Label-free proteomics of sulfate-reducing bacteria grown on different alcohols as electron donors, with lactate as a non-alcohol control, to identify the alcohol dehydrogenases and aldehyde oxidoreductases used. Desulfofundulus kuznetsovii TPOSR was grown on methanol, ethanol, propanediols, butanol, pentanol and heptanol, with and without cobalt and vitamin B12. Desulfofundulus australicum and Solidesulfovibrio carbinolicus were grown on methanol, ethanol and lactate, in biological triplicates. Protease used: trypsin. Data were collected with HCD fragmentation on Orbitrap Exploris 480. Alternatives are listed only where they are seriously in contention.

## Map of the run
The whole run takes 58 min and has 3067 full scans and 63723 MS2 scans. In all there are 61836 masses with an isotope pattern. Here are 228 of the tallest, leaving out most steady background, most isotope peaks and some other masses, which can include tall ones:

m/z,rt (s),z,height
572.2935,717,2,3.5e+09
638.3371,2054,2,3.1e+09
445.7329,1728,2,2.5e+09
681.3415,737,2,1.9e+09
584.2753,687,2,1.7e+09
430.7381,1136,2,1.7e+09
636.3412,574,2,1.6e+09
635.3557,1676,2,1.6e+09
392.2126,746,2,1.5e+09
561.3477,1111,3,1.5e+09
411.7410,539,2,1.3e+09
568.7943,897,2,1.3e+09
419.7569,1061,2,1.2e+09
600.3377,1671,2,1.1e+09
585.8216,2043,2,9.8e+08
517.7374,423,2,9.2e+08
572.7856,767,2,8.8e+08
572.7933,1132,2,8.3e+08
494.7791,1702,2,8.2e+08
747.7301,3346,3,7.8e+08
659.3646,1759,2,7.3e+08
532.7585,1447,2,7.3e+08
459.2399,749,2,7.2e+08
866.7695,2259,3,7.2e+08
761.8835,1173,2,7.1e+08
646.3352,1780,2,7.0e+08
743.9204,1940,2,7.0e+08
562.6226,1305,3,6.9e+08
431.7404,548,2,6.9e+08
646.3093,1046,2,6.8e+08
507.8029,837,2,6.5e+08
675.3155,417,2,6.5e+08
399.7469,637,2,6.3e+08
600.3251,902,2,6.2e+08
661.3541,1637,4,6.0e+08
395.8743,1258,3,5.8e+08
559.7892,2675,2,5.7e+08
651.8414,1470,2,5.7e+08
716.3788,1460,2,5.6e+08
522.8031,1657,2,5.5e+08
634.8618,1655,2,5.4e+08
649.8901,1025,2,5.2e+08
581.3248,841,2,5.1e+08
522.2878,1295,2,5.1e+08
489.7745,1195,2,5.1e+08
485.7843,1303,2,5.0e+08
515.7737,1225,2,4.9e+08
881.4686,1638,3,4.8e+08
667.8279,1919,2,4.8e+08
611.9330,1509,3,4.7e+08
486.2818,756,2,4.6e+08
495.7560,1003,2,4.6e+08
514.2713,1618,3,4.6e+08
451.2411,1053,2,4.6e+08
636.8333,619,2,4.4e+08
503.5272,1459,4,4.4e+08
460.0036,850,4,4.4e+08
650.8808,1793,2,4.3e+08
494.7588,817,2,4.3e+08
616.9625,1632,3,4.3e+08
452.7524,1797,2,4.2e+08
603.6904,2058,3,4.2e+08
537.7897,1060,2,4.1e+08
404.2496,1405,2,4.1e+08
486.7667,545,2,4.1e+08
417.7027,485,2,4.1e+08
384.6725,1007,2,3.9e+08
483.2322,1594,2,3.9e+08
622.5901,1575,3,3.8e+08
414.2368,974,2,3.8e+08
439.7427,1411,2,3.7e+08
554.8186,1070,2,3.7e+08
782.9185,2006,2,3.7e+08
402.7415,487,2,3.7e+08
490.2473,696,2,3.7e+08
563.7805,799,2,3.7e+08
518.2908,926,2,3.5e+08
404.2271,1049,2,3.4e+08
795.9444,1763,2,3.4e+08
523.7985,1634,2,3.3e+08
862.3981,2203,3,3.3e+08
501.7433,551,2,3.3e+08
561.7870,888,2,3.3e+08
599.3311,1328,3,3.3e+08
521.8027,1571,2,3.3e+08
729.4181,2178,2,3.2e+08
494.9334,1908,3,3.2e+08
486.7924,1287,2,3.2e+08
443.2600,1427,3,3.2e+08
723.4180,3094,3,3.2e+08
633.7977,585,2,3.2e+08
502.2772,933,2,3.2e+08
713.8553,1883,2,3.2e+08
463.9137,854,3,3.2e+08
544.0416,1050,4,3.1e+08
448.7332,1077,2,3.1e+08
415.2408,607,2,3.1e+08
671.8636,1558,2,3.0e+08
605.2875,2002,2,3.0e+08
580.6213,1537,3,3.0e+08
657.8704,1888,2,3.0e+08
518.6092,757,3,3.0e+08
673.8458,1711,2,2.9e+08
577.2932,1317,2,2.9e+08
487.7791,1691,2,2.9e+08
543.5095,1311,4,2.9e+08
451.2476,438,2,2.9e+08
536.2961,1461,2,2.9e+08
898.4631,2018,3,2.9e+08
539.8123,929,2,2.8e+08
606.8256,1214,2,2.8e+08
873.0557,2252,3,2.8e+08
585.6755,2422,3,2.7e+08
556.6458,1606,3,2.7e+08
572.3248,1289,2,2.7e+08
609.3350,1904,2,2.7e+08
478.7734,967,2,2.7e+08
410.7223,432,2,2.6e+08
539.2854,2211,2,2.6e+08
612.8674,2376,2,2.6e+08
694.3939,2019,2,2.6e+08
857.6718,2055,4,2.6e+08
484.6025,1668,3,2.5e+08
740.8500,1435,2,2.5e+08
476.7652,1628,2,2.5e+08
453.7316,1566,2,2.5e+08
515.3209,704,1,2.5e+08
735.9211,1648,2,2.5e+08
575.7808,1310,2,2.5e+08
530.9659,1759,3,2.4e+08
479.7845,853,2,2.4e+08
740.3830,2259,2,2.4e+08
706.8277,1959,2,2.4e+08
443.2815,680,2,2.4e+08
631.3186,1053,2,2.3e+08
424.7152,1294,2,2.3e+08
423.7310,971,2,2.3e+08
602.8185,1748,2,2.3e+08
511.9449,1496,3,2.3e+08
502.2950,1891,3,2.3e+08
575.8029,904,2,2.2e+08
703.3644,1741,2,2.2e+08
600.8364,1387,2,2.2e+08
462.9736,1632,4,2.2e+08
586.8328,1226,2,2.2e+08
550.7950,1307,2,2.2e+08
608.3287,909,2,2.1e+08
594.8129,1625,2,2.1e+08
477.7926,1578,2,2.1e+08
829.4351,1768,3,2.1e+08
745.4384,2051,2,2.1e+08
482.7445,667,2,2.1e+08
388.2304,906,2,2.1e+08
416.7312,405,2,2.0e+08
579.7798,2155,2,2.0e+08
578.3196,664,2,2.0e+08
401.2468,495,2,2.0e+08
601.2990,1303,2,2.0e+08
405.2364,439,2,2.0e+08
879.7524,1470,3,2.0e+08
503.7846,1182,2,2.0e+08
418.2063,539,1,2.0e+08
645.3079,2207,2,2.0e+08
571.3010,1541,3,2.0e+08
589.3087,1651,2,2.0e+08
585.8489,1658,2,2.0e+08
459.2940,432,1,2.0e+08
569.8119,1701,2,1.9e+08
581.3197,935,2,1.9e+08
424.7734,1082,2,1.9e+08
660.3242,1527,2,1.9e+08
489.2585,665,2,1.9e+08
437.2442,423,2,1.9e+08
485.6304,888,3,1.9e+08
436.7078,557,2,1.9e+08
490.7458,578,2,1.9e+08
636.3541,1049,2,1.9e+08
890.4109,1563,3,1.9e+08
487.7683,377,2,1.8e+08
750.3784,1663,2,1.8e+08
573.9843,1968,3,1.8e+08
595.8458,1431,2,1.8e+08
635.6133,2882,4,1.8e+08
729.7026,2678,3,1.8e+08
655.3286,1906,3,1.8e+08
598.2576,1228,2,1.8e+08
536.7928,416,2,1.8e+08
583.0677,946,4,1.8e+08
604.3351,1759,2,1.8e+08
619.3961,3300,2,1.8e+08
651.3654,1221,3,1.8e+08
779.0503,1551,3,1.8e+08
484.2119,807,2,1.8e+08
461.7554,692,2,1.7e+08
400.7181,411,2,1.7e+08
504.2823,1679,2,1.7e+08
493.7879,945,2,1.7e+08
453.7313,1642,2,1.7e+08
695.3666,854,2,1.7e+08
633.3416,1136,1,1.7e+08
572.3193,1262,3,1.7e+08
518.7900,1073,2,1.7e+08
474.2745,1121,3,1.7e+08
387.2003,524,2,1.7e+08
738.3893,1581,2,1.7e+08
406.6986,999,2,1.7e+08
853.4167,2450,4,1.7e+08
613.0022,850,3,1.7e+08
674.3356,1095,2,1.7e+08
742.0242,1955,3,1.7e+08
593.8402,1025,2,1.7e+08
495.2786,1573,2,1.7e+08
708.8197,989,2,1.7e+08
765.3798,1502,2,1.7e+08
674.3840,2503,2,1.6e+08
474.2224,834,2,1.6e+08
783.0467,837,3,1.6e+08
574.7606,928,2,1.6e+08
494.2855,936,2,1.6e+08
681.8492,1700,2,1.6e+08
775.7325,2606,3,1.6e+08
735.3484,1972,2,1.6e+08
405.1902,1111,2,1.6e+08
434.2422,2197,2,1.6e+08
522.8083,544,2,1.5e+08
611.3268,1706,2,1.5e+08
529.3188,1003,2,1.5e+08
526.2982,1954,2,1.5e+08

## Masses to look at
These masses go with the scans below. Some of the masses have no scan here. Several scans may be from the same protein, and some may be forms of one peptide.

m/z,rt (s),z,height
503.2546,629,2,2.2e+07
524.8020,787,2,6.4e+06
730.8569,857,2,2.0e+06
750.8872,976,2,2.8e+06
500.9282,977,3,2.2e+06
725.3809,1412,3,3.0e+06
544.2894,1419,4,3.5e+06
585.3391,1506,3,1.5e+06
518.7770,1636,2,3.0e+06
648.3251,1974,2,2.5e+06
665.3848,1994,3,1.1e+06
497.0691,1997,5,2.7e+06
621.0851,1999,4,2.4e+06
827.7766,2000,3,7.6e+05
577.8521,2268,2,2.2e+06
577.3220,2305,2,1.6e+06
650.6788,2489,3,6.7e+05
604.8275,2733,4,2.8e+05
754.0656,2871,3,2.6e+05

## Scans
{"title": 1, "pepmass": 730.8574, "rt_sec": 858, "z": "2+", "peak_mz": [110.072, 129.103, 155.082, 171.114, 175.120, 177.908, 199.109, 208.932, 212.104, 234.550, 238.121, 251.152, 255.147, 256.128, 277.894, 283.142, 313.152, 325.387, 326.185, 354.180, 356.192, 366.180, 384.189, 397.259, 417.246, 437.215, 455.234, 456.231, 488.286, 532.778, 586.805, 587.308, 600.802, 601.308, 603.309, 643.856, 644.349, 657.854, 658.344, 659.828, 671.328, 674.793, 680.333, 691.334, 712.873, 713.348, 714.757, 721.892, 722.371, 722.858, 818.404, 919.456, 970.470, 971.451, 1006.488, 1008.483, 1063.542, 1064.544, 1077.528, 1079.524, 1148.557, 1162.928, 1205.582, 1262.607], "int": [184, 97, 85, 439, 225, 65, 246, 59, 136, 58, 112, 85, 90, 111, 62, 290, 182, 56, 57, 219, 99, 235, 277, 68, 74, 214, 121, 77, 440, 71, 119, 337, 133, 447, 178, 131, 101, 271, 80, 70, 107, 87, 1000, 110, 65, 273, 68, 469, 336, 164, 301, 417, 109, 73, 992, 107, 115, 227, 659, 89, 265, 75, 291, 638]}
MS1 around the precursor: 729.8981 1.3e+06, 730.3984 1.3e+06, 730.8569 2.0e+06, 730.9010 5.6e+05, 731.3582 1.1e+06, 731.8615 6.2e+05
Suggested sequence: TPGGAASTSQDALER (99%)
Explained peaks: 175.120 (y1) | 417.246 (y3) | 488.286 (y4) | 603.309 (y5) | 818.404 (y7) | 919.456 (y8) | 1006.488 (y9) | 1077.528 (y10) | 1148.557 (y11) | 1205.582 (y12) | 1262.607 (y13) | 680.333 (y14^2+) | 199.109 (b2) | 256.128 (b3) | 313.152 (b4) | 384.189 (b5) | 455.234 (b6) | 671.328 (y14-18^2+) | 238.121 (b3-18) | 366.180 (b5-18) | 437.215 (b6-18) | 171.114 (a2) | 155.082 (int(PG)) | 212.104 (int(PGG)) | 283.142 (int(PGGA)) | 354.180 (int(PGGAA))

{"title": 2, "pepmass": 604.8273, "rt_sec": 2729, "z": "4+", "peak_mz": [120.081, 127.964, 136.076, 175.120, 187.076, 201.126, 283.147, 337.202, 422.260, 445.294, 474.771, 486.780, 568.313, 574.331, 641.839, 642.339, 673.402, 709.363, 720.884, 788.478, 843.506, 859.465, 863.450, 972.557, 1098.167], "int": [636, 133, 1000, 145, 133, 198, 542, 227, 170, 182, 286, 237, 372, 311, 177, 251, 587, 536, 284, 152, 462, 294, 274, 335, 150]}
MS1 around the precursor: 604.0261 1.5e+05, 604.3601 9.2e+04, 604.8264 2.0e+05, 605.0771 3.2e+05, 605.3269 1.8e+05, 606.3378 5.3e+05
Suggested sequence: YFERLPGLSAFYEGIVEAAKR (99%)
Explained peaks: 175.120 (y1) | 445.294 (y4) | 574.331 (y5) | 673.402 (y6) | 337.202 (y6^2+) | 843.506 (y8) | 422.260 (y8^2+) | 972.557 (y9) | 486.780 (y9^2+) | 568.313 (y10^2+) | 641.839 (y11^2+) | 720.884 (y13^2+) | 709.363 (b5) | 863.450 (b7) | 283.147 (a2) | 201.126 (int(LS)) | 120.081 (imm(F)) | 136.076 (imm(Y)) | 642.339 (y11^2+ isotope)

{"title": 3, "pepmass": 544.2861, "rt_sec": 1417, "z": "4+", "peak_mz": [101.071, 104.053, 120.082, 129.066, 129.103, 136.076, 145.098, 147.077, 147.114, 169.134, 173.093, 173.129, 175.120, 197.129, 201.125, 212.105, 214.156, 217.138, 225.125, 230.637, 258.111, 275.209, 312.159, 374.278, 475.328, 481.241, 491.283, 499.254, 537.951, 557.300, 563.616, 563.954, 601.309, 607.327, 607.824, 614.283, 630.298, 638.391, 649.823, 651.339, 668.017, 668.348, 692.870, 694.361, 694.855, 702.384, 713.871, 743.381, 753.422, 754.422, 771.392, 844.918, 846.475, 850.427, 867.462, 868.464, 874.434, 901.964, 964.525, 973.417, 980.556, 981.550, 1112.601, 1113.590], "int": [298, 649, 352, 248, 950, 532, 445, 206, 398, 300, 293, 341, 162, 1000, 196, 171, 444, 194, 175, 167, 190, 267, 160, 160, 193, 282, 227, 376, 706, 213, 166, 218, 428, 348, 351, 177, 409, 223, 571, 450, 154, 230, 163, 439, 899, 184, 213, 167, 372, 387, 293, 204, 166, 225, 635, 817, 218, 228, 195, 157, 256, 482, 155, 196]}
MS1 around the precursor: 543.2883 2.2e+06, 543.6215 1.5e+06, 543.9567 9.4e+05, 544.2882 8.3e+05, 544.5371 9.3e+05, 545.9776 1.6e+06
Suggested sequence: TASILFDKPEETVAPDERR (99%)
Explained peaks: 175.120 (y1) | 230.637 (y3^2+) | 743.381 (y6) | 649.823 (y11^2+) | 713.871 (y12^2+) | 771.392 (y13^2+) | 844.918 (y14^2+) | 563.616 (y14^3+) | 601.309 (y15^3+) | 668.017 (y17^3+) | 173.093 (b2) | 145.098 (a2) | 120.082 (imm(F)) | 563.954 (y14^3+ isotope) | 668.348 (y17^3+ isotope)

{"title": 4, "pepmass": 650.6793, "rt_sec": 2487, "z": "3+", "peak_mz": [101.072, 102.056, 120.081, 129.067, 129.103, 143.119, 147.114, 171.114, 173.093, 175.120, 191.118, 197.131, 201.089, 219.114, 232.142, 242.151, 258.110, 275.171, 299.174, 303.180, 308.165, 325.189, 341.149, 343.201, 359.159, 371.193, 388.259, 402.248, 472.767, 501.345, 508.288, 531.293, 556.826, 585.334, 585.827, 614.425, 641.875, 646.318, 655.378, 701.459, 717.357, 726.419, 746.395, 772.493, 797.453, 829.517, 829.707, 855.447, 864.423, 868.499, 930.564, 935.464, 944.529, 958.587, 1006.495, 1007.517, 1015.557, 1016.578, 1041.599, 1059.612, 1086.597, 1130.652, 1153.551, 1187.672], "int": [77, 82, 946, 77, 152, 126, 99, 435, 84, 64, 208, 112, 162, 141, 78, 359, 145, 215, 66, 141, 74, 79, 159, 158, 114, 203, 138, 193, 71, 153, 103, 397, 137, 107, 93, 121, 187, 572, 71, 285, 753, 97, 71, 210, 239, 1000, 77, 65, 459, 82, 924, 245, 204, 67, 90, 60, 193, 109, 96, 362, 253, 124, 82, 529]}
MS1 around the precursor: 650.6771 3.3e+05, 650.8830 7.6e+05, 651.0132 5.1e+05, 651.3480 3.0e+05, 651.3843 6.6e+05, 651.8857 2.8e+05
Suggested sequence: AGIGIDKAAFAAFADEVAGR (99%)
Explained peaks: 175.120 (y1) | 232.142 (y2) | 303.180 (y3) | 402.248 (y4) | 531.293 (y5) | 646.318 (y6) | 717.357 (y7) | 864.423 (y8) | 935.464 (y9) | 1006.495 (y10) | 1153.551 (y11) | 129.067 (b2) | 242.151 (b3) | 299.174 (b4) | 655.378 (b7) | 726.419 (b8) | 797.453 (b9) | 944.529 (b10) | 472.767 (b10^2+) | 1015.557 (b11) | 508.288 (b11^2+) | 1086.597 (b12) | 101.072 (a2) | 191.118 (int(AF-28)) | 219.114 (int(AF)) | 102.056 (imm(E)) | 120.081 (imm(F))
Apparently also in the isolation window: IGAETGASILLGAK, 2+, precursor 650.88. Ions: 147.114 (y1) | 171.114 (b2) | 275.171 (y3) | 371.193 (b4) | 388.259 (y4) | 501.345 (y5) | 614.425 (y6) | 701.459 (y7) | 772.493 (y8) | 829.517 (y9) | 930.564 (y10) | 1059.612 (y11) | 1130.652 (y12) | 1187.672 (y13)

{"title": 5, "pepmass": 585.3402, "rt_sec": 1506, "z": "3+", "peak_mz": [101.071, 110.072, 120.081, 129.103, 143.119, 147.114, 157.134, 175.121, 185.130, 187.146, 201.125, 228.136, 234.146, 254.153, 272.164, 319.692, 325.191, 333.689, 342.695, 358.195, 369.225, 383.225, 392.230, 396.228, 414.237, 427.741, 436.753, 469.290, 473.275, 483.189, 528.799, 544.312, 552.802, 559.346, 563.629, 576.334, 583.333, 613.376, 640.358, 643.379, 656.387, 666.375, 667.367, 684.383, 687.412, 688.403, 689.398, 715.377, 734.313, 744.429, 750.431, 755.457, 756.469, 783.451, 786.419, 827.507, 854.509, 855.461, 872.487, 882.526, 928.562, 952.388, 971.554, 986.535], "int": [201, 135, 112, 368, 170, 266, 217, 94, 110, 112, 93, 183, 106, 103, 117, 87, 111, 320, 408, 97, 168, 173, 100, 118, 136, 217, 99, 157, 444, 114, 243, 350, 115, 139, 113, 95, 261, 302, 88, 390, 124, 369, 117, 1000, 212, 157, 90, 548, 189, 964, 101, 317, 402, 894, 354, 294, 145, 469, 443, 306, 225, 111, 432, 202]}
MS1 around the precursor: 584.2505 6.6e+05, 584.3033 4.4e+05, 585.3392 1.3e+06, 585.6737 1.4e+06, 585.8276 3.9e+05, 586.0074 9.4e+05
Suggested sequence: RQAINTVVQGGAADIIK (99%)
Explained peaks: 147.114 (y1) | 187.146 (y3^2+) | 559.346 (y5) | 687.412 (y7) | 744.429 (y8) | 872.487 (y9) | 971.554 (y10) | 469.290 (b4) | 583.333 (b5) | 684.383 (b6) | 342.695 (b6^2+) | 783.451 (b7) | 392.230 (b7^2+) | 882.526 (b8) | 129.103 (y1-18) | 855.461 (y9-17) | 427.741 (y9-18^2+) | 666.375 (b6-18) | 333.689 (b6-18^2+) | 383.225 (b7-18^2+) | 656.387 (a6) | 755.457 (a7) | 201.125 (int(TV)) | 228.136 (int(IN)) | 414.237 (int(NTVV)) | 101.071 (imm(Q))
Apparently also in the isolation window: ALSIAPSDAGLR, 2+, precursor 585.83. Ions: 175.121 (y1) | 185.130 (b2) | 272.164 (b3) | 715.377 (y7) | 786.419 (y8) | 986.535 (y10)

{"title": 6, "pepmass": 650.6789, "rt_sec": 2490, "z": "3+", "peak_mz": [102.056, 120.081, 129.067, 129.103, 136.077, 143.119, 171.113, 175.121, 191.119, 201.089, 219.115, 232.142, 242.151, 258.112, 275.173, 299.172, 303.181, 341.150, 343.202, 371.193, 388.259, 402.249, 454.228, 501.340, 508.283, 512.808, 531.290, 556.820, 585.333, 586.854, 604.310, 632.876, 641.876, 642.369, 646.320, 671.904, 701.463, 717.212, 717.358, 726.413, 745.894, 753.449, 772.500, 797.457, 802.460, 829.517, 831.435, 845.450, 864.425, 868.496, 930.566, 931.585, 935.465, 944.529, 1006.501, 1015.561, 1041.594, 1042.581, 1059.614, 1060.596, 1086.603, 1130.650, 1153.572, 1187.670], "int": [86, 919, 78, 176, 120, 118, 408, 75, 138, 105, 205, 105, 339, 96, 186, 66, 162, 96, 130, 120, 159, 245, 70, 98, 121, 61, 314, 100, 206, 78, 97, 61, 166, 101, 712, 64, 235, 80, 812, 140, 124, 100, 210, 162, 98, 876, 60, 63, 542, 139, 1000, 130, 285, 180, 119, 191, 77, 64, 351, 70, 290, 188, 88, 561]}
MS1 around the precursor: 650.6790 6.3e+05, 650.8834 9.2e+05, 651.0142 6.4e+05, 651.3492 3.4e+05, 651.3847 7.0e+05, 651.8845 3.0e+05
Same precursor as scan 4 and at about the same time. The peaks in common include scan 4's y4, y5, y6, y7, y8, y9, y10 and y11.
Suggested sequence: AGIGIDKAAFAAFADEVAGR (99%)
Explained peaks: 175.121 (y1) | 232.142 (y2) | 303.181 (y3) | 402.249 (y4) | 531.290 (y5) | 646.320 (y6) | 717.358 (y7) | 864.425 (y8) | 935.465 (y9) | 1006.501 (y10) | 1153.572 (y11) | 129.067 (b2) | 242.151 (b3) | 299.172 (b4) | 726.413 (b8) | 797.457 (b9) | 944.529 (b10) | 1015.561 (b11) | 508.283 (b11^2+) | 1086.603 (b12) | 191.119 (int(AF-28)) | 219.115 (int(AF)) | 102.056 (imm(E)) | 120.081 (imm(F))
Apparently also in the isolation window: IGAETGASILLGAK, 2+, precursor 650.88. Ions: 171.113 (b2) | 275.173 (y3) | 371.193 (b4) | 388.259 (y4) | 501.340 (y5) | 701.463 (y7) | 772.500 (y8) | 829.517 (y9) | 930.566 (y10) | 1059.614 (y11) | 1130.650 (y12) | 1187.670 (y13)

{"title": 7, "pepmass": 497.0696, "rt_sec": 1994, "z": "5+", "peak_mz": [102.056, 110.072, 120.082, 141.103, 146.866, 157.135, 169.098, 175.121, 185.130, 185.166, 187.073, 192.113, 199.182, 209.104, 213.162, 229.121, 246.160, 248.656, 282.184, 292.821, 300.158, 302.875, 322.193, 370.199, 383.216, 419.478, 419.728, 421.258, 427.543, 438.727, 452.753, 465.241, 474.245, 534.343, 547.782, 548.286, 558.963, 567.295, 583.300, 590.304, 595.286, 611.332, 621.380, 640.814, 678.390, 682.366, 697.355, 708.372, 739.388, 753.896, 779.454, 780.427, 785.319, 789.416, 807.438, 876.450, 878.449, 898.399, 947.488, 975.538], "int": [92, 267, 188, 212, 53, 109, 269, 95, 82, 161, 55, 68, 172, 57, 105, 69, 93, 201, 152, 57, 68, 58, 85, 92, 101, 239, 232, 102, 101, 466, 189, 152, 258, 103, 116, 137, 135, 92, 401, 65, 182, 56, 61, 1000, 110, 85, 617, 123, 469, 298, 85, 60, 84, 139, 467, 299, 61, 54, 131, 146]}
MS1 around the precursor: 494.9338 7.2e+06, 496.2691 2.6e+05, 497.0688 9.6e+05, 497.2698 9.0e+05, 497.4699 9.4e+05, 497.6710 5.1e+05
Suggested sequence: VLAHLSGEPALLDAFAHGADIHAR (99%)
Explained peaks: 175.121 (y1) | 246.160 (y2) | 383.216 (y3) | 192.113 (y3^2+) | 248.656 (y4^2+) | 611.332 (y5) | 682.366 (y6) | 739.388 (y7) | 370.199 (y7^2+) | 876.450 (y8) | 438.727 (y8^2+) | 292.821 (y8^3+) | 947.488 (y9) | 474.245 (y9^2+) | 547.782 (y10^2+) | 583.300 (y11^2+) | 640.814 (y12^2+) | 427.543 (y12^3+) | 697.355 (y13^2+) | 465.241 (y13^3+) | 753.896 (y14^2+) | 789.416 (y15^2+) | 558.963 (y16^3+) | 213.162 (b2) | 421.258 (b4) | 534.343 (b5) | 621.380 (b6) | 678.390 (b7) | 807.438 (b8) | 452.753 (b9^2+) | 975.538 (b10) | 780.427 (y15-18^2+) | 185.166 (a2) | 141.103 (int(PA-28)) | 157.135 (int(LA-28)) | 169.098 (int(PA)) | 185.130 (int(LA)) | 187.073 (int(GE)) | 209.104 (int(AH)) | 229.121 (int(LD)) | 282.184 (int(PAL)) | 300.158 (int(LDA)) | 102.056 (imm(E)) | 110.072 (imm(H)) | 120.082 (imm(F)) | 548.286 (y10^2+ isotope)

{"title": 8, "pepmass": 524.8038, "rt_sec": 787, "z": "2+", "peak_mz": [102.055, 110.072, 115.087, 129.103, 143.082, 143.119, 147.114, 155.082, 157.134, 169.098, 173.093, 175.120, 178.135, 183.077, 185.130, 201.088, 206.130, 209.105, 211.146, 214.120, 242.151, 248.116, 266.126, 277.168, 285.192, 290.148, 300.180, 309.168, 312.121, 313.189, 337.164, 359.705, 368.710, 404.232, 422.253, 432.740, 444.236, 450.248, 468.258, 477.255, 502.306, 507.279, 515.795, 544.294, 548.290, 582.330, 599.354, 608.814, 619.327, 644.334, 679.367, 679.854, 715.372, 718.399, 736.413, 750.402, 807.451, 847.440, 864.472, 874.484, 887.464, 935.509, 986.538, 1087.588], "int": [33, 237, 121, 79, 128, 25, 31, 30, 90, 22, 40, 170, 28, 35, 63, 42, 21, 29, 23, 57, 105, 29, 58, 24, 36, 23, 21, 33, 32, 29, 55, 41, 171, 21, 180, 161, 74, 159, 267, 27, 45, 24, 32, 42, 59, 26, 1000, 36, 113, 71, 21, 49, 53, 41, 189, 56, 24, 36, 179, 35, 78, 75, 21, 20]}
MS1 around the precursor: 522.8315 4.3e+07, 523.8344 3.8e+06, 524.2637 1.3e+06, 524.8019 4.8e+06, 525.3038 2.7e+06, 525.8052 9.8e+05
Suggested sequence: LAGAHPLVDR (99%)
Explained peaks: 175.120 (y1) | 290.148 (y2) | 502.306 (y4) | 599.354 (y5) | 300.180 (y5^2+) | 736.413 (y6) | 368.710 (y6^2+) | 807.451 (y7) | 404.232 (y7^2+) | 864.472 (y8) | 432.740 (y8^2+) | 935.509 (y9) | 468.258 (y9^2+) | 185.130 (b2) | 242.151 (b3) | 313.189 (b4) | 450.248 (b5) | 874.484 (b9) | 582.330 (y5-17) | 718.399 (y6-18) | 359.705 (y6-18^2+) | 847.440 (y8-17) | 157.134 (a2) | 285.192 (a4) | 422.253 (a5) | 515.795 (prec-18^2+) | 209.105 (int(AH)) | 211.146 (int(PL)) | 266.126 (int(GAH)) | 337.164 (int(AGAH)) | 110.072 (imm(H))

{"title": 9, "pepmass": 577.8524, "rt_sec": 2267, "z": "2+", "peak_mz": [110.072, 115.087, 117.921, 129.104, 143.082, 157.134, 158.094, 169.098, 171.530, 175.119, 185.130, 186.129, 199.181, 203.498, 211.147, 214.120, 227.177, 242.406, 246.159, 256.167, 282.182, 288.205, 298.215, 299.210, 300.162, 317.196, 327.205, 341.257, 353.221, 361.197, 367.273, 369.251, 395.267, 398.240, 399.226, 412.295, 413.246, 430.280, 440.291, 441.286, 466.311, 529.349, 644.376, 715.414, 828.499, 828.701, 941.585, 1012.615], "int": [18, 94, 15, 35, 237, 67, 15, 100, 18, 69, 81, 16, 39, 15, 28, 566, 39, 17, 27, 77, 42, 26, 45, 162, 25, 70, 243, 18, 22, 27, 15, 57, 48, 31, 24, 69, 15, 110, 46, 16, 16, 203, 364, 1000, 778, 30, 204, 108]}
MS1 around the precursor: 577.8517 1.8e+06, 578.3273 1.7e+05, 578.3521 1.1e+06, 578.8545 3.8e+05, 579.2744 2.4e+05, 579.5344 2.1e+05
Suggested sequence: AAALLADVLAAR (99%)
Explained peaks: 175.119 (y1) | 246.159 (y2) | 317.196 (y3) | 430.280 (y4) | 529.349 (y5) | 644.376 (y6) | 715.414 (y7) | 828.499 (y8) | 941.585 (y9) | 1012.615 (y10) | 143.082 (b2) | 214.120 (b3) | 327.205 (b4) | 440.291 (b5) | 158.094 (y1-17) | 115.087 (a2) | 299.210 (a4) | 412.295 (a5) | 157.134 (int(AL-28)) | 185.130 (int(AL)) | 199.181 (int(LL-28)) | 227.177 (int(LL)) | 256.167 (int(AAL)) | 298.215 (int(ALL)) | 369.251 (int(AALL)) | 399.226 (int(LADV))

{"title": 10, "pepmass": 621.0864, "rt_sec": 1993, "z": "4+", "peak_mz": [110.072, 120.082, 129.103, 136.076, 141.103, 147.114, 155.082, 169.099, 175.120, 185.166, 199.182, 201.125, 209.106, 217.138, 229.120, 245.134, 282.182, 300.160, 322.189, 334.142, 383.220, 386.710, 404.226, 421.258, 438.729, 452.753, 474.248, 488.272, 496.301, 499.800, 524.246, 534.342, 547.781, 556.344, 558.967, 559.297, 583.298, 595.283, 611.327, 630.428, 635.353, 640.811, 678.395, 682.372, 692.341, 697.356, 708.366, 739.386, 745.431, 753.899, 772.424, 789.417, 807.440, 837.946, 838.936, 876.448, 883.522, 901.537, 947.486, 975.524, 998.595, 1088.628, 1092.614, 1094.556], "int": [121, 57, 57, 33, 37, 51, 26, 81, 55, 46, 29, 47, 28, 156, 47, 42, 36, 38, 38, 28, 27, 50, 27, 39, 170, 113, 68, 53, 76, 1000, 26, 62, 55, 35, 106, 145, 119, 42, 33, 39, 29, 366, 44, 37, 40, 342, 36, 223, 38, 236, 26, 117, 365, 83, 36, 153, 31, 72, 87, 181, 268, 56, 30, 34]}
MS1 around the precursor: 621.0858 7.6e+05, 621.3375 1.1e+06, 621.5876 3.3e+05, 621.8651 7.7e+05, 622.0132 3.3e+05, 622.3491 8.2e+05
Same neutral mass as scan 7, in a different charge state and at about the same time. The peaks in common include that scan's y9^2+, y10^2+, y11^2+, y12^2+, y13^2+, y14^2+, y15^2+ and y16^3+.
Suggested sequence: VLAHLSGEPALLDAFAHGADIHAR (99%)
Explained peaks: 175.120 (y1) | 383.220 (y3) | 496.301 (y4) | 611.327 (y5) | 682.372 (y6) | 739.386 (y7) | 876.448 (y8) | 438.729 (y8^2+) | 947.486 (y9) | 474.248 (y9^2+) | 1094.556 (y10) | 547.781 (y10^2+) | 583.298 (y11^2+) | 640.811 (y12^2+) | 697.356 (y13^2+) | 753.899 (y14^2+) | 789.417 (y15^2+) | 837.946 (y16^2+) | 558.967 (y16^3+) | 421.258 (b4) | 534.342 (b5) | 678.395 (b7) | 807.440 (b8) | 404.226 (b8^2+) | 452.753 (b9^2+) | 975.524 (b10) | 488.272 (b10^2+) | 1088.628 (b11) | 185.166 (a2) | 141.103 (int(PA-28)) | 169.099 (int(PA)) | 201.125 (int(LS)) | 209.106 (int(AH)) | 229.120 (int(LD)) | 282.182 (int(PAL)) | 322.189 (int(LAH)) | 334.142 (int(DAF)) | 110.072 (imm(H)) | 120.082 (imm(F)) | 559.297 (y16^3+ isotope)

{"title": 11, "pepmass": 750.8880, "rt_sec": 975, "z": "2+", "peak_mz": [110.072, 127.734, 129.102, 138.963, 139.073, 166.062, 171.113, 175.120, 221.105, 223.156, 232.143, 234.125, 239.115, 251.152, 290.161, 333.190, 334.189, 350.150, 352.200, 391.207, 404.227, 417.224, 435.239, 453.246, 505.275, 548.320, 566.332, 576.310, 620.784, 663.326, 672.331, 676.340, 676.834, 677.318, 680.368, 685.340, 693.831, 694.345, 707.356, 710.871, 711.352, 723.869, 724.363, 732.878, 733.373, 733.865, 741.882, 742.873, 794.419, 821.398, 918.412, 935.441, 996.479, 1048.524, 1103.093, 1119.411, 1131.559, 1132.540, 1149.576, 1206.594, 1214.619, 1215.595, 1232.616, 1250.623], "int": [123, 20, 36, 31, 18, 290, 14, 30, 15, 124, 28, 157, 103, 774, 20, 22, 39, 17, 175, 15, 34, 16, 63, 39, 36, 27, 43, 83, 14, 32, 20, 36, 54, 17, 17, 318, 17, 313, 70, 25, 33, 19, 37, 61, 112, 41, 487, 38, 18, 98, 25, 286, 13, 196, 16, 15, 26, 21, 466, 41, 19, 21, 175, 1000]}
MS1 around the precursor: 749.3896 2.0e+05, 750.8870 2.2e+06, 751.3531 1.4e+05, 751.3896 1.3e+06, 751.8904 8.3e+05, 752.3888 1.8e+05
Suggested sequence: IHTTLNNMATATGR (99%)
Explained peaks: 175.120 (y1) | 232.143 (y2) | 333.190 (y3) | 404.227 (y4) | 505.275 (y5) | 576.310 (y6) | 707.356 (y7) | 821.398 (y8) | 935.441 (y9) | 1048.524 (y10) | 1149.576 (y11) | 1250.623 (y12) | 694.345 (y13^2+) | 251.152 (b2) | 352.200 (b3) | 453.246 (b4) | 566.332 (b5) | 794.419 (b7) | 918.412 (y9-17) | 1131.559 (y11-18) | 1132.540 (y11-17) | 1232.616 (y12-18) | 685.340 (y13-18^2+) | 334.189 (b3-18) | 435.239 (b4-18) | 548.320 (b5-18) | 223.156 (a2) | 741.882 (prec-18^2+) | 221.105 (int(HT-18)) | 239.115 (int(HT)) | 110.072 (imm(H))

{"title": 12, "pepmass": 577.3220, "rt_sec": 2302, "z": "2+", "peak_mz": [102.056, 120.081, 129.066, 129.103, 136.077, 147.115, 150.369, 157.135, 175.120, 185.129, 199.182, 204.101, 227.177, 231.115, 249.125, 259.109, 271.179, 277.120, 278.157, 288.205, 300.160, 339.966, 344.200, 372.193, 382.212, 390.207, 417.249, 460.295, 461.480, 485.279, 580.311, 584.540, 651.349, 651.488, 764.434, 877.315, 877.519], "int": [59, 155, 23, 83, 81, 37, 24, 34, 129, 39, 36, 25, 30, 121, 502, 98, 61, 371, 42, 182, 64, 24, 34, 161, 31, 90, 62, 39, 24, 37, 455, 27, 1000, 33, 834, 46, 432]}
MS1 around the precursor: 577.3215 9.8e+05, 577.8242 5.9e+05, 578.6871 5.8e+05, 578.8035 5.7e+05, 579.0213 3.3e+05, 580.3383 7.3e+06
Suggested sequence: EFLLAYELR (99%)
Explained peaks: 175.120 (y1) | 288.205 (y2) | 417.249 (y3) | 580.311 (y4) | 651.349 (y5) | 764.434 (y6) | 877.519 (y7) | 277.120 (b2) | 390.207 (b3) | 271.179 (y2-17) | 259.109 (b2-18) | 372.193 (b3-18) | 485.279 (b4-18) | 102.056 (a1) | 249.125 (a2) | 157.135 (int(LA-28)) | 185.129 (int(LA)) | 199.182 (int(LL-28)) | 227.177 (int(LL)) | 120.081 (imm(F)) | 136.077 (imm(Y))

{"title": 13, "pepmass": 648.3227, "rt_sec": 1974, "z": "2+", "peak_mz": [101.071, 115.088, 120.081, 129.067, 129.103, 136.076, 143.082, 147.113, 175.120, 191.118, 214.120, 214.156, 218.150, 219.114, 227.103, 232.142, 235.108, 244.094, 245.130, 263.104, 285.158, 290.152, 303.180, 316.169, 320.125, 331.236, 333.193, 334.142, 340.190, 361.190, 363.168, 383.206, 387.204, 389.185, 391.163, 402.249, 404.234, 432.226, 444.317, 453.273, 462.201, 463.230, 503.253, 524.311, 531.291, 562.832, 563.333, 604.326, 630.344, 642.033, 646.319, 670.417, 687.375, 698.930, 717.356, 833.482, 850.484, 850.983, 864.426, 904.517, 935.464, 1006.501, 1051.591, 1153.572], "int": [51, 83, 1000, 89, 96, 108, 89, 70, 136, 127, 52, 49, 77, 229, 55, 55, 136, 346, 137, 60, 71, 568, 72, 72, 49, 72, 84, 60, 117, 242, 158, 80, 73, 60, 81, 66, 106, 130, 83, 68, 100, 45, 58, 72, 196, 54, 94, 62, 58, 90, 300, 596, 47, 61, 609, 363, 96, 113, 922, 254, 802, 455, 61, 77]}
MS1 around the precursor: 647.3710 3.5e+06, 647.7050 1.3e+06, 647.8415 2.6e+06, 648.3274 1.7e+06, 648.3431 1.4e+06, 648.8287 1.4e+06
Against scan 6, this peptide measures about 654.38 Da lighter. Recurring here: scan 6's y4, y5, y6, y7, y8, y9, y10 and y11. Moved by the same mass: that scan's b10 to 290.152 (b3 here), b12 to 432.226 (b5 here).
Suggested sequence: AAFAAFADEVAGR (90%)
Explained peaks: 175.120 (y1) | 232.142 (y2) | 303.180 (y3) | 402.249 (y4) | 531.291 (y5) | 646.319 (y6) | 717.356 (y7) | 864.426 (y8) | 935.464 (y9) | 1006.501 (y10) | 1153.572 (y11) | 143.082 (b2) | 290.152 (b3) | 361.190 (b4) | 432.226 (b5) | 115.088 (a2) | 333.193 (a4) | 404.234 (a5) | 191.118 (int(AF-28)) | 219.114 (int(AF)) | 334.142 (int(FAD)) | 120.081 (imm(F))
Apparently also in the isolation window: AGDFAYPELLAK, 2+, precursor 647.84. Ions: 129.067 (b2) | 147.113 (y1) | 218.150 (y2) | 244.094 (b3) | 331.236 (y3) | 391.163 (b4) | 462.201 (b5) | 670.417 (y6) | 833.482 (y7) | 904.517 (y8) | 1051.591 (y9)

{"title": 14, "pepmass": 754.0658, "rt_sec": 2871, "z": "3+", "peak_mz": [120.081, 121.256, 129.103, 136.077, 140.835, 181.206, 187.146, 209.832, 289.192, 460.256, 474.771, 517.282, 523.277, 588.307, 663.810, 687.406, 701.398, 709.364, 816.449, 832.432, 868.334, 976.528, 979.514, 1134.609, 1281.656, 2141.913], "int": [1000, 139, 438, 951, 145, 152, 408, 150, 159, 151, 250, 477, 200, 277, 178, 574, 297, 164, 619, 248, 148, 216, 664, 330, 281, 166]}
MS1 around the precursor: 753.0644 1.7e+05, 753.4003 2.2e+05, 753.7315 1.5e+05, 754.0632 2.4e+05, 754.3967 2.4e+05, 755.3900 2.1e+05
Compared with scan 2, the neutral mass is about 156.10 Da lighter. Recurring here: scan 2's b5. Shifted by that mass: scan 2's y4 to 289.192 (y3 here), y8 to 687.406 (y7 here), y9 to 816.449 (y8 here).
Suggested sequence: YFERLPGLSAFYEGIVEAAK (90%)
Explained peaks: 289.192 (y3) | 687.406 (y7) | 816.449 (y8) | 979.514 (y9) | 709.364 (b5) | 976.528 (b8) | 1134.609 (b10) | 1281.656 (b11) | 129.103 (y1-18) | 523.277 (b9-18^2+) | 120.081 (imm(F)) | 136.077 (imm(Y))

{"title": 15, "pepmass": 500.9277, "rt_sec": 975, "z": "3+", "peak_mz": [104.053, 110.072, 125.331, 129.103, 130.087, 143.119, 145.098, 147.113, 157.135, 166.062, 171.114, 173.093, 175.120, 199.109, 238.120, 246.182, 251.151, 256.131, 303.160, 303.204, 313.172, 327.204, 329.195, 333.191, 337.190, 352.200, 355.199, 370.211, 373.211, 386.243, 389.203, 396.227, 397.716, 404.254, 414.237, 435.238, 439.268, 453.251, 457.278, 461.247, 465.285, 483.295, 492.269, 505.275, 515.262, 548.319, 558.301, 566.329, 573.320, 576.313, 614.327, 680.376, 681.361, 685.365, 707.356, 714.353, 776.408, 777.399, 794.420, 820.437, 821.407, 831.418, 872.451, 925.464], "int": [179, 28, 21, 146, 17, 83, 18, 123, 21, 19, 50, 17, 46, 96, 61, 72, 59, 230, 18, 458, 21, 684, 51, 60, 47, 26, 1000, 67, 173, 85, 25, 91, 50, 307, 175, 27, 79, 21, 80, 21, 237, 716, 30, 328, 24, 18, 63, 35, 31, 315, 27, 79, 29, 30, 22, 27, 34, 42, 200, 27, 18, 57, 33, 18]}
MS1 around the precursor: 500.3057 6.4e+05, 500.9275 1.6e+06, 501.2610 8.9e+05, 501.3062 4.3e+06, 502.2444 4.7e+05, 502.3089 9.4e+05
Same neutral mass as scan 11, at another charge and at about the same time. The peaks in common include that scan's b5, b7, y1, y3, y5, y6, y7 and y8.
Suggested sequence: IHTTLNNMATATGR (99%)
Explained peaks: 175.120 (y1) | 333.191 (y3) | 505.275 (y5) | 576.313 (y6) | 707.356 (y7) | 821.407 (y8) | 251.151 (b2) | 352.200 (b3) | 453.251 (b4) | 566.329 (b5) | 680.376 (b6) | 794.420 (b7) | 397.716 (b7^2+) | 925.464 (b8) | 558.301 (y6-18) | 435.238 (b4-18) | 548.319 (b5-18) | 776.408 (b7-18) | 777.399 (b7-17) | 389.203 (b7-17^2+) | 104.053 (imm(M)) | 110.072 (imm(H))

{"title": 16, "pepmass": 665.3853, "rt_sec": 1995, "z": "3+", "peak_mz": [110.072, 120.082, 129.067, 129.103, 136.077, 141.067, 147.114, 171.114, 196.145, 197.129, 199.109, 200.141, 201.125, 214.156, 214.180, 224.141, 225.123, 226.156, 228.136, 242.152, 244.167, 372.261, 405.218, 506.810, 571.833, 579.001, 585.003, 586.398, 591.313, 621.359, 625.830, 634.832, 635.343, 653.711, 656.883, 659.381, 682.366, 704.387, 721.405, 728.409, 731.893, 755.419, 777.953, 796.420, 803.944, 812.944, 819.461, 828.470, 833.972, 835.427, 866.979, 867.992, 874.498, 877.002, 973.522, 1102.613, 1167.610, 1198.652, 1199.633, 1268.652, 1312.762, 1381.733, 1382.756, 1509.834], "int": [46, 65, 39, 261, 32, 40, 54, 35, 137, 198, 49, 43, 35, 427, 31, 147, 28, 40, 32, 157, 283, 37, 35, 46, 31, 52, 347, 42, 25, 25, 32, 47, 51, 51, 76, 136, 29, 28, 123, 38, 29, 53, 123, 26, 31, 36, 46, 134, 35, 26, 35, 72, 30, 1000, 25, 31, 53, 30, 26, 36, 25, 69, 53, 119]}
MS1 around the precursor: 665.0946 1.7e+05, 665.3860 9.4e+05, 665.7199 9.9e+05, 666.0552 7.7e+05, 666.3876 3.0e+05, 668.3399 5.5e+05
Suggested sequence: QLPTLEAVRDGLDTIKPK (99%)
Explained peaks: 147.114 (y1) | 244.167 (y2) | 372.261 (y3) | 586.398 (y5) | 571.833 (y10^2+) | 621.359 (y11^2+) | 1312.762 (y12) | 656.883 (y12^2+) | 721.405 (y13^2+) | 777.953 (y14^2+) | 828.470 (y15^2+) | 877.002 (y16^2+) | 585.003 (y16^3+) | 242.152 (b2) | 682.366 (b6) | 129.103 (y1-18) | 226.156 (y2-18) | 819.461 (y15-18^2+) | 867.992 (y16-18^2+) | 224.141 (b2-18) | 225.123 (b2-17) | 866.979 (b16-18^2+) | 214.156 (a2) | 659.381 (prec-18^3+) | 171.114 (int(AV)) | 199.109 (int(PT))

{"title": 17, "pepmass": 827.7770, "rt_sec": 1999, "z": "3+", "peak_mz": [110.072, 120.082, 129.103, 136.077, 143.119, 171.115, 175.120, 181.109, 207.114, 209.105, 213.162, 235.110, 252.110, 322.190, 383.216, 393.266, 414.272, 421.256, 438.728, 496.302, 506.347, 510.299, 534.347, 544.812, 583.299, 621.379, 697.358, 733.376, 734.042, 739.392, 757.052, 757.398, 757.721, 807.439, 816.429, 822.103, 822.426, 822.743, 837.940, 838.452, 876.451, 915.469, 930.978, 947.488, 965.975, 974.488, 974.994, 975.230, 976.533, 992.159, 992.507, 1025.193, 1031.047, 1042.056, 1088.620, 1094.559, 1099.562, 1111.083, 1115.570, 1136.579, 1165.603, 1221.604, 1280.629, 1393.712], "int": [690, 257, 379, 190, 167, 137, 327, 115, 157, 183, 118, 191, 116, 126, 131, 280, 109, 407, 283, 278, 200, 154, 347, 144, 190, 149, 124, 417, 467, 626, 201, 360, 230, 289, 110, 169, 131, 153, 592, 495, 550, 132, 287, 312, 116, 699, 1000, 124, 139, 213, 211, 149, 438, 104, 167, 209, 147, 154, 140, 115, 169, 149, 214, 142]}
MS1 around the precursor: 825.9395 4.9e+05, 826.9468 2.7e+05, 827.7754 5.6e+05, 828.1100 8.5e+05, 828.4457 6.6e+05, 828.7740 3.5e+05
The same neutral mass as scan 7, at another charge and at about the same time. Shared peaks include scan 7's y1, y3, y7, y8, y8^2+, y9, y11^2+ and y13^2+.
Suggested sequence: VLAHLSGEPALLDAFAHGADIHAR (99%)
Explained peaks: 175.120 (y1) | 383.216 (y3) | 496.302 (y4) | 739.392 (y7) | 876.451 (y8) | 438.728 (y8^2+) | 947.488 (y9) | 1094.559 (y10) | 1165.603 (y11) | 583.299 (y11^2+) | 1280.629 (y12) | 1393.712 (y13) | 697.358 (y13^2+) | 837.940 (y16^2+) | 930.978 (y18^2+) | 974.488 (y19^2+) | 1031.047 (y20^2+) | 1099.562 (y21^2+) | 733.376 (y21^3+) | 213.162 (b2) | 421.256 (b4) | 534.347 (b5) | 621.379 (b6) | 807.439 (b8) | 1088.620 (b11) | 544.812 (b11^2+) | 965.975 (y19-17^2+) | 393.266 (a4) | 506.347 (a5) | 822.103 (prec-17^3+) | 181.109 (int(AH-28)) | 209.105 (int(AH)) | 322.190 (int(LAH)) | 510.299 (int(PALLD)) | 110.072 (imm(H)) | 120.082 (imm(F)) | 974.994 (y19^2+ isotope)

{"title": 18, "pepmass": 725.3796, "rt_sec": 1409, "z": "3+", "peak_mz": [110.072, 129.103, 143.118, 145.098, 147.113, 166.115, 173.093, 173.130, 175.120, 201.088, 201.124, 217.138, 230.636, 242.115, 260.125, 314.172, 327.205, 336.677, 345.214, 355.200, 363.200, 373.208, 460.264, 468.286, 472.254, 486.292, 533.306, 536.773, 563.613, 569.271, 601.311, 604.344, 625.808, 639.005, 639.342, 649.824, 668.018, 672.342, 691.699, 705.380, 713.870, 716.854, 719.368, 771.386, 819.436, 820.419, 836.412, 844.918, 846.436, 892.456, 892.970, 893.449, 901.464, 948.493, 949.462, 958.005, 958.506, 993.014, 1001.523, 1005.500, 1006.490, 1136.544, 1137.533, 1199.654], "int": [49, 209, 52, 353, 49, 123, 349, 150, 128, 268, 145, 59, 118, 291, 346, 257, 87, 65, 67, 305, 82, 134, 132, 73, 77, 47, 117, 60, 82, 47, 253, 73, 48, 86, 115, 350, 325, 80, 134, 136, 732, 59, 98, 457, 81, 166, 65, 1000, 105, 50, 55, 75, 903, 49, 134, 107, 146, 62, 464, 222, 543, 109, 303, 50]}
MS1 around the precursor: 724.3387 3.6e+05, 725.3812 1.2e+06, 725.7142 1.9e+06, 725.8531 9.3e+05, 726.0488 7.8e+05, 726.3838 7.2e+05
The same neutral mass as scan 3, in a different charge state and at about the same time. The peaks in common include scan 3's b2, y1, y3^2+, y11^2+, y12^2+, y13^2+, y14^2+ and y17^3+.
Suggested sequence: TASILFDKPEETVAPDERR (99%)
Explained peaks: 175.120 (y1) | 166.115 (y2^2+) | 460.264 (y3) | 230.636 (y3^2+) | 672.342 (y5) | 336.677 (y5^2+) | 472.254 (y8^2+) | 536.773 (y9^2+) | 649.824 (y11^2+) | 713.870 (y12^2+) | 771.386 (y13^2+) | 844.918 (y14^2+) | 901.464 (y15^2+) | 958.005 (y16^2+) | 639.005 (y16^3+) | 1001.523 (y17^2+) | 668.018 (y17^3+) | 691.699 (y18^3+) | 173.093 (b2) | 260.125 (b3) | 373.208 (b4) | 486.292 (b5) | 836.412 (y14-17^2+) | 892.456 (y15-18^2+) | 993.014 (y17-17^2+) | 242.115 (b3-18) | 355.200 (b4-18) | 468.286 (b5-18) | 145.098 (a2) | 345.214 (a4) | 719.368 (prec-18^3+) | 173.130 (int(SI-28)) | 201.124 (int(SI)) | 639.342 (y16^3+ isotope) | 958.506 (y16^2+ isotope)

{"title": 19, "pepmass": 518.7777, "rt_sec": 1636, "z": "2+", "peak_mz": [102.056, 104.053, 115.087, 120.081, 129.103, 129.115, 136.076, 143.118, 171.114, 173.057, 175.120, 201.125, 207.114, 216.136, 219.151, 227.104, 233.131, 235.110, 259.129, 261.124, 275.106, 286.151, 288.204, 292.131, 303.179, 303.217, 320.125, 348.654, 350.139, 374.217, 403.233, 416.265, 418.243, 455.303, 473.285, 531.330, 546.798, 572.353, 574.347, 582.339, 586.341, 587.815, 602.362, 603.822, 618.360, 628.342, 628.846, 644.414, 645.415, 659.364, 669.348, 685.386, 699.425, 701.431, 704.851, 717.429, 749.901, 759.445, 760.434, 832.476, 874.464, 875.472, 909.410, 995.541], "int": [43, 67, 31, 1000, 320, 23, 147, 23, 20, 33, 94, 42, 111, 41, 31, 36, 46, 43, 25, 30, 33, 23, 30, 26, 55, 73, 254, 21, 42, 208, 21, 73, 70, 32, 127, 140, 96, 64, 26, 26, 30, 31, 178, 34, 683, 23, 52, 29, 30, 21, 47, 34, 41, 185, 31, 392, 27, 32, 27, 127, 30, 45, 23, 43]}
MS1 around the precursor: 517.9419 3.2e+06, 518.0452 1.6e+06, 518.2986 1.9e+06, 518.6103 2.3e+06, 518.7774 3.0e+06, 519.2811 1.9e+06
Suggested sequence: DGFVTTLAGR (99%)
Explained peaks: 175.120 (y1) | 303.179 (y3) | 416.265 (y4) | 618.360 (y6) | 717.429 (y7) | 173.057 (b2) | 320.125 (b3) | 286.151 (y3-17) | 699.425 (y7-18) | 292.131 (a3) | 201.125 (int(VT)) | 120.081 (imm(F)) | 129.115 (imm(R))
Apparently also in the isolation window: SKYADLDDLLDRK, 3+, precursor 517.94. Ions: 216.136 (b2) | 303.217 (y2) | 418.243 (y3) | 531.330 (y4) | 644.414 (y5) | 874.464 (y7)

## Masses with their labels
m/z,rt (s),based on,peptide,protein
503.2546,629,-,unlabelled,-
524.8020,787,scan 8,LAGAHPLVDR,polA
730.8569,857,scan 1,TPGGAASTSQDALER,polA
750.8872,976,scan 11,IHTTLNNMATATGR,polA
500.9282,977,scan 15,IHTTLNNMATATGR,polA
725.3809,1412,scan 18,TASILFDKPEETVAPDERR,polA
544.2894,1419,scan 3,TASILFDKPEETVAPDERR,polA
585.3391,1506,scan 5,RQAINTVVQGGAADIIK,polA
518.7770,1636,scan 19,DGFVTTLAGR,polA
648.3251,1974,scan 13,AAFAAFADEVAGR,polA
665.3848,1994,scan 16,QLPTLEAVRDGLDTIKPK,polA
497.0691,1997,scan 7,VLAHLSGEPALLDAFAHGADIHAR,polA
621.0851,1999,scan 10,VLAHLSGEPALLDAFAHGADIHAR,polA
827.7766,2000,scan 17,VLAHLSGEPALLDAFAHGADIHAR,polA
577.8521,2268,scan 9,AAALLADVLAAR,polA
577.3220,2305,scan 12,EFLLAYELR,polA
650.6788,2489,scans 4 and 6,AGIGIDKAAFAAFADEVAGR,polA
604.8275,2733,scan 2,YFERLPGLSAFYEGIVEAAKR,polA
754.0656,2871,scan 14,YFERLPGLSAFYEGIVEAAK,polA

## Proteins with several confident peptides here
- Scans 1, 2, 3, 4, 5, 6, 7, 8, 9, 10, 11, 12, 13, 14, 15, 16, 17, 18 and 19: 14 peptides of DNA polymerase I (polA, A0A4P6HPB9, Solidesulfovibrio carbinolicus). These scans cover residues 213-230, 276-284, 466-477, 504-523, 563-587, 615-628, 673-715, 751-781 and 801-817 of its 888 residues.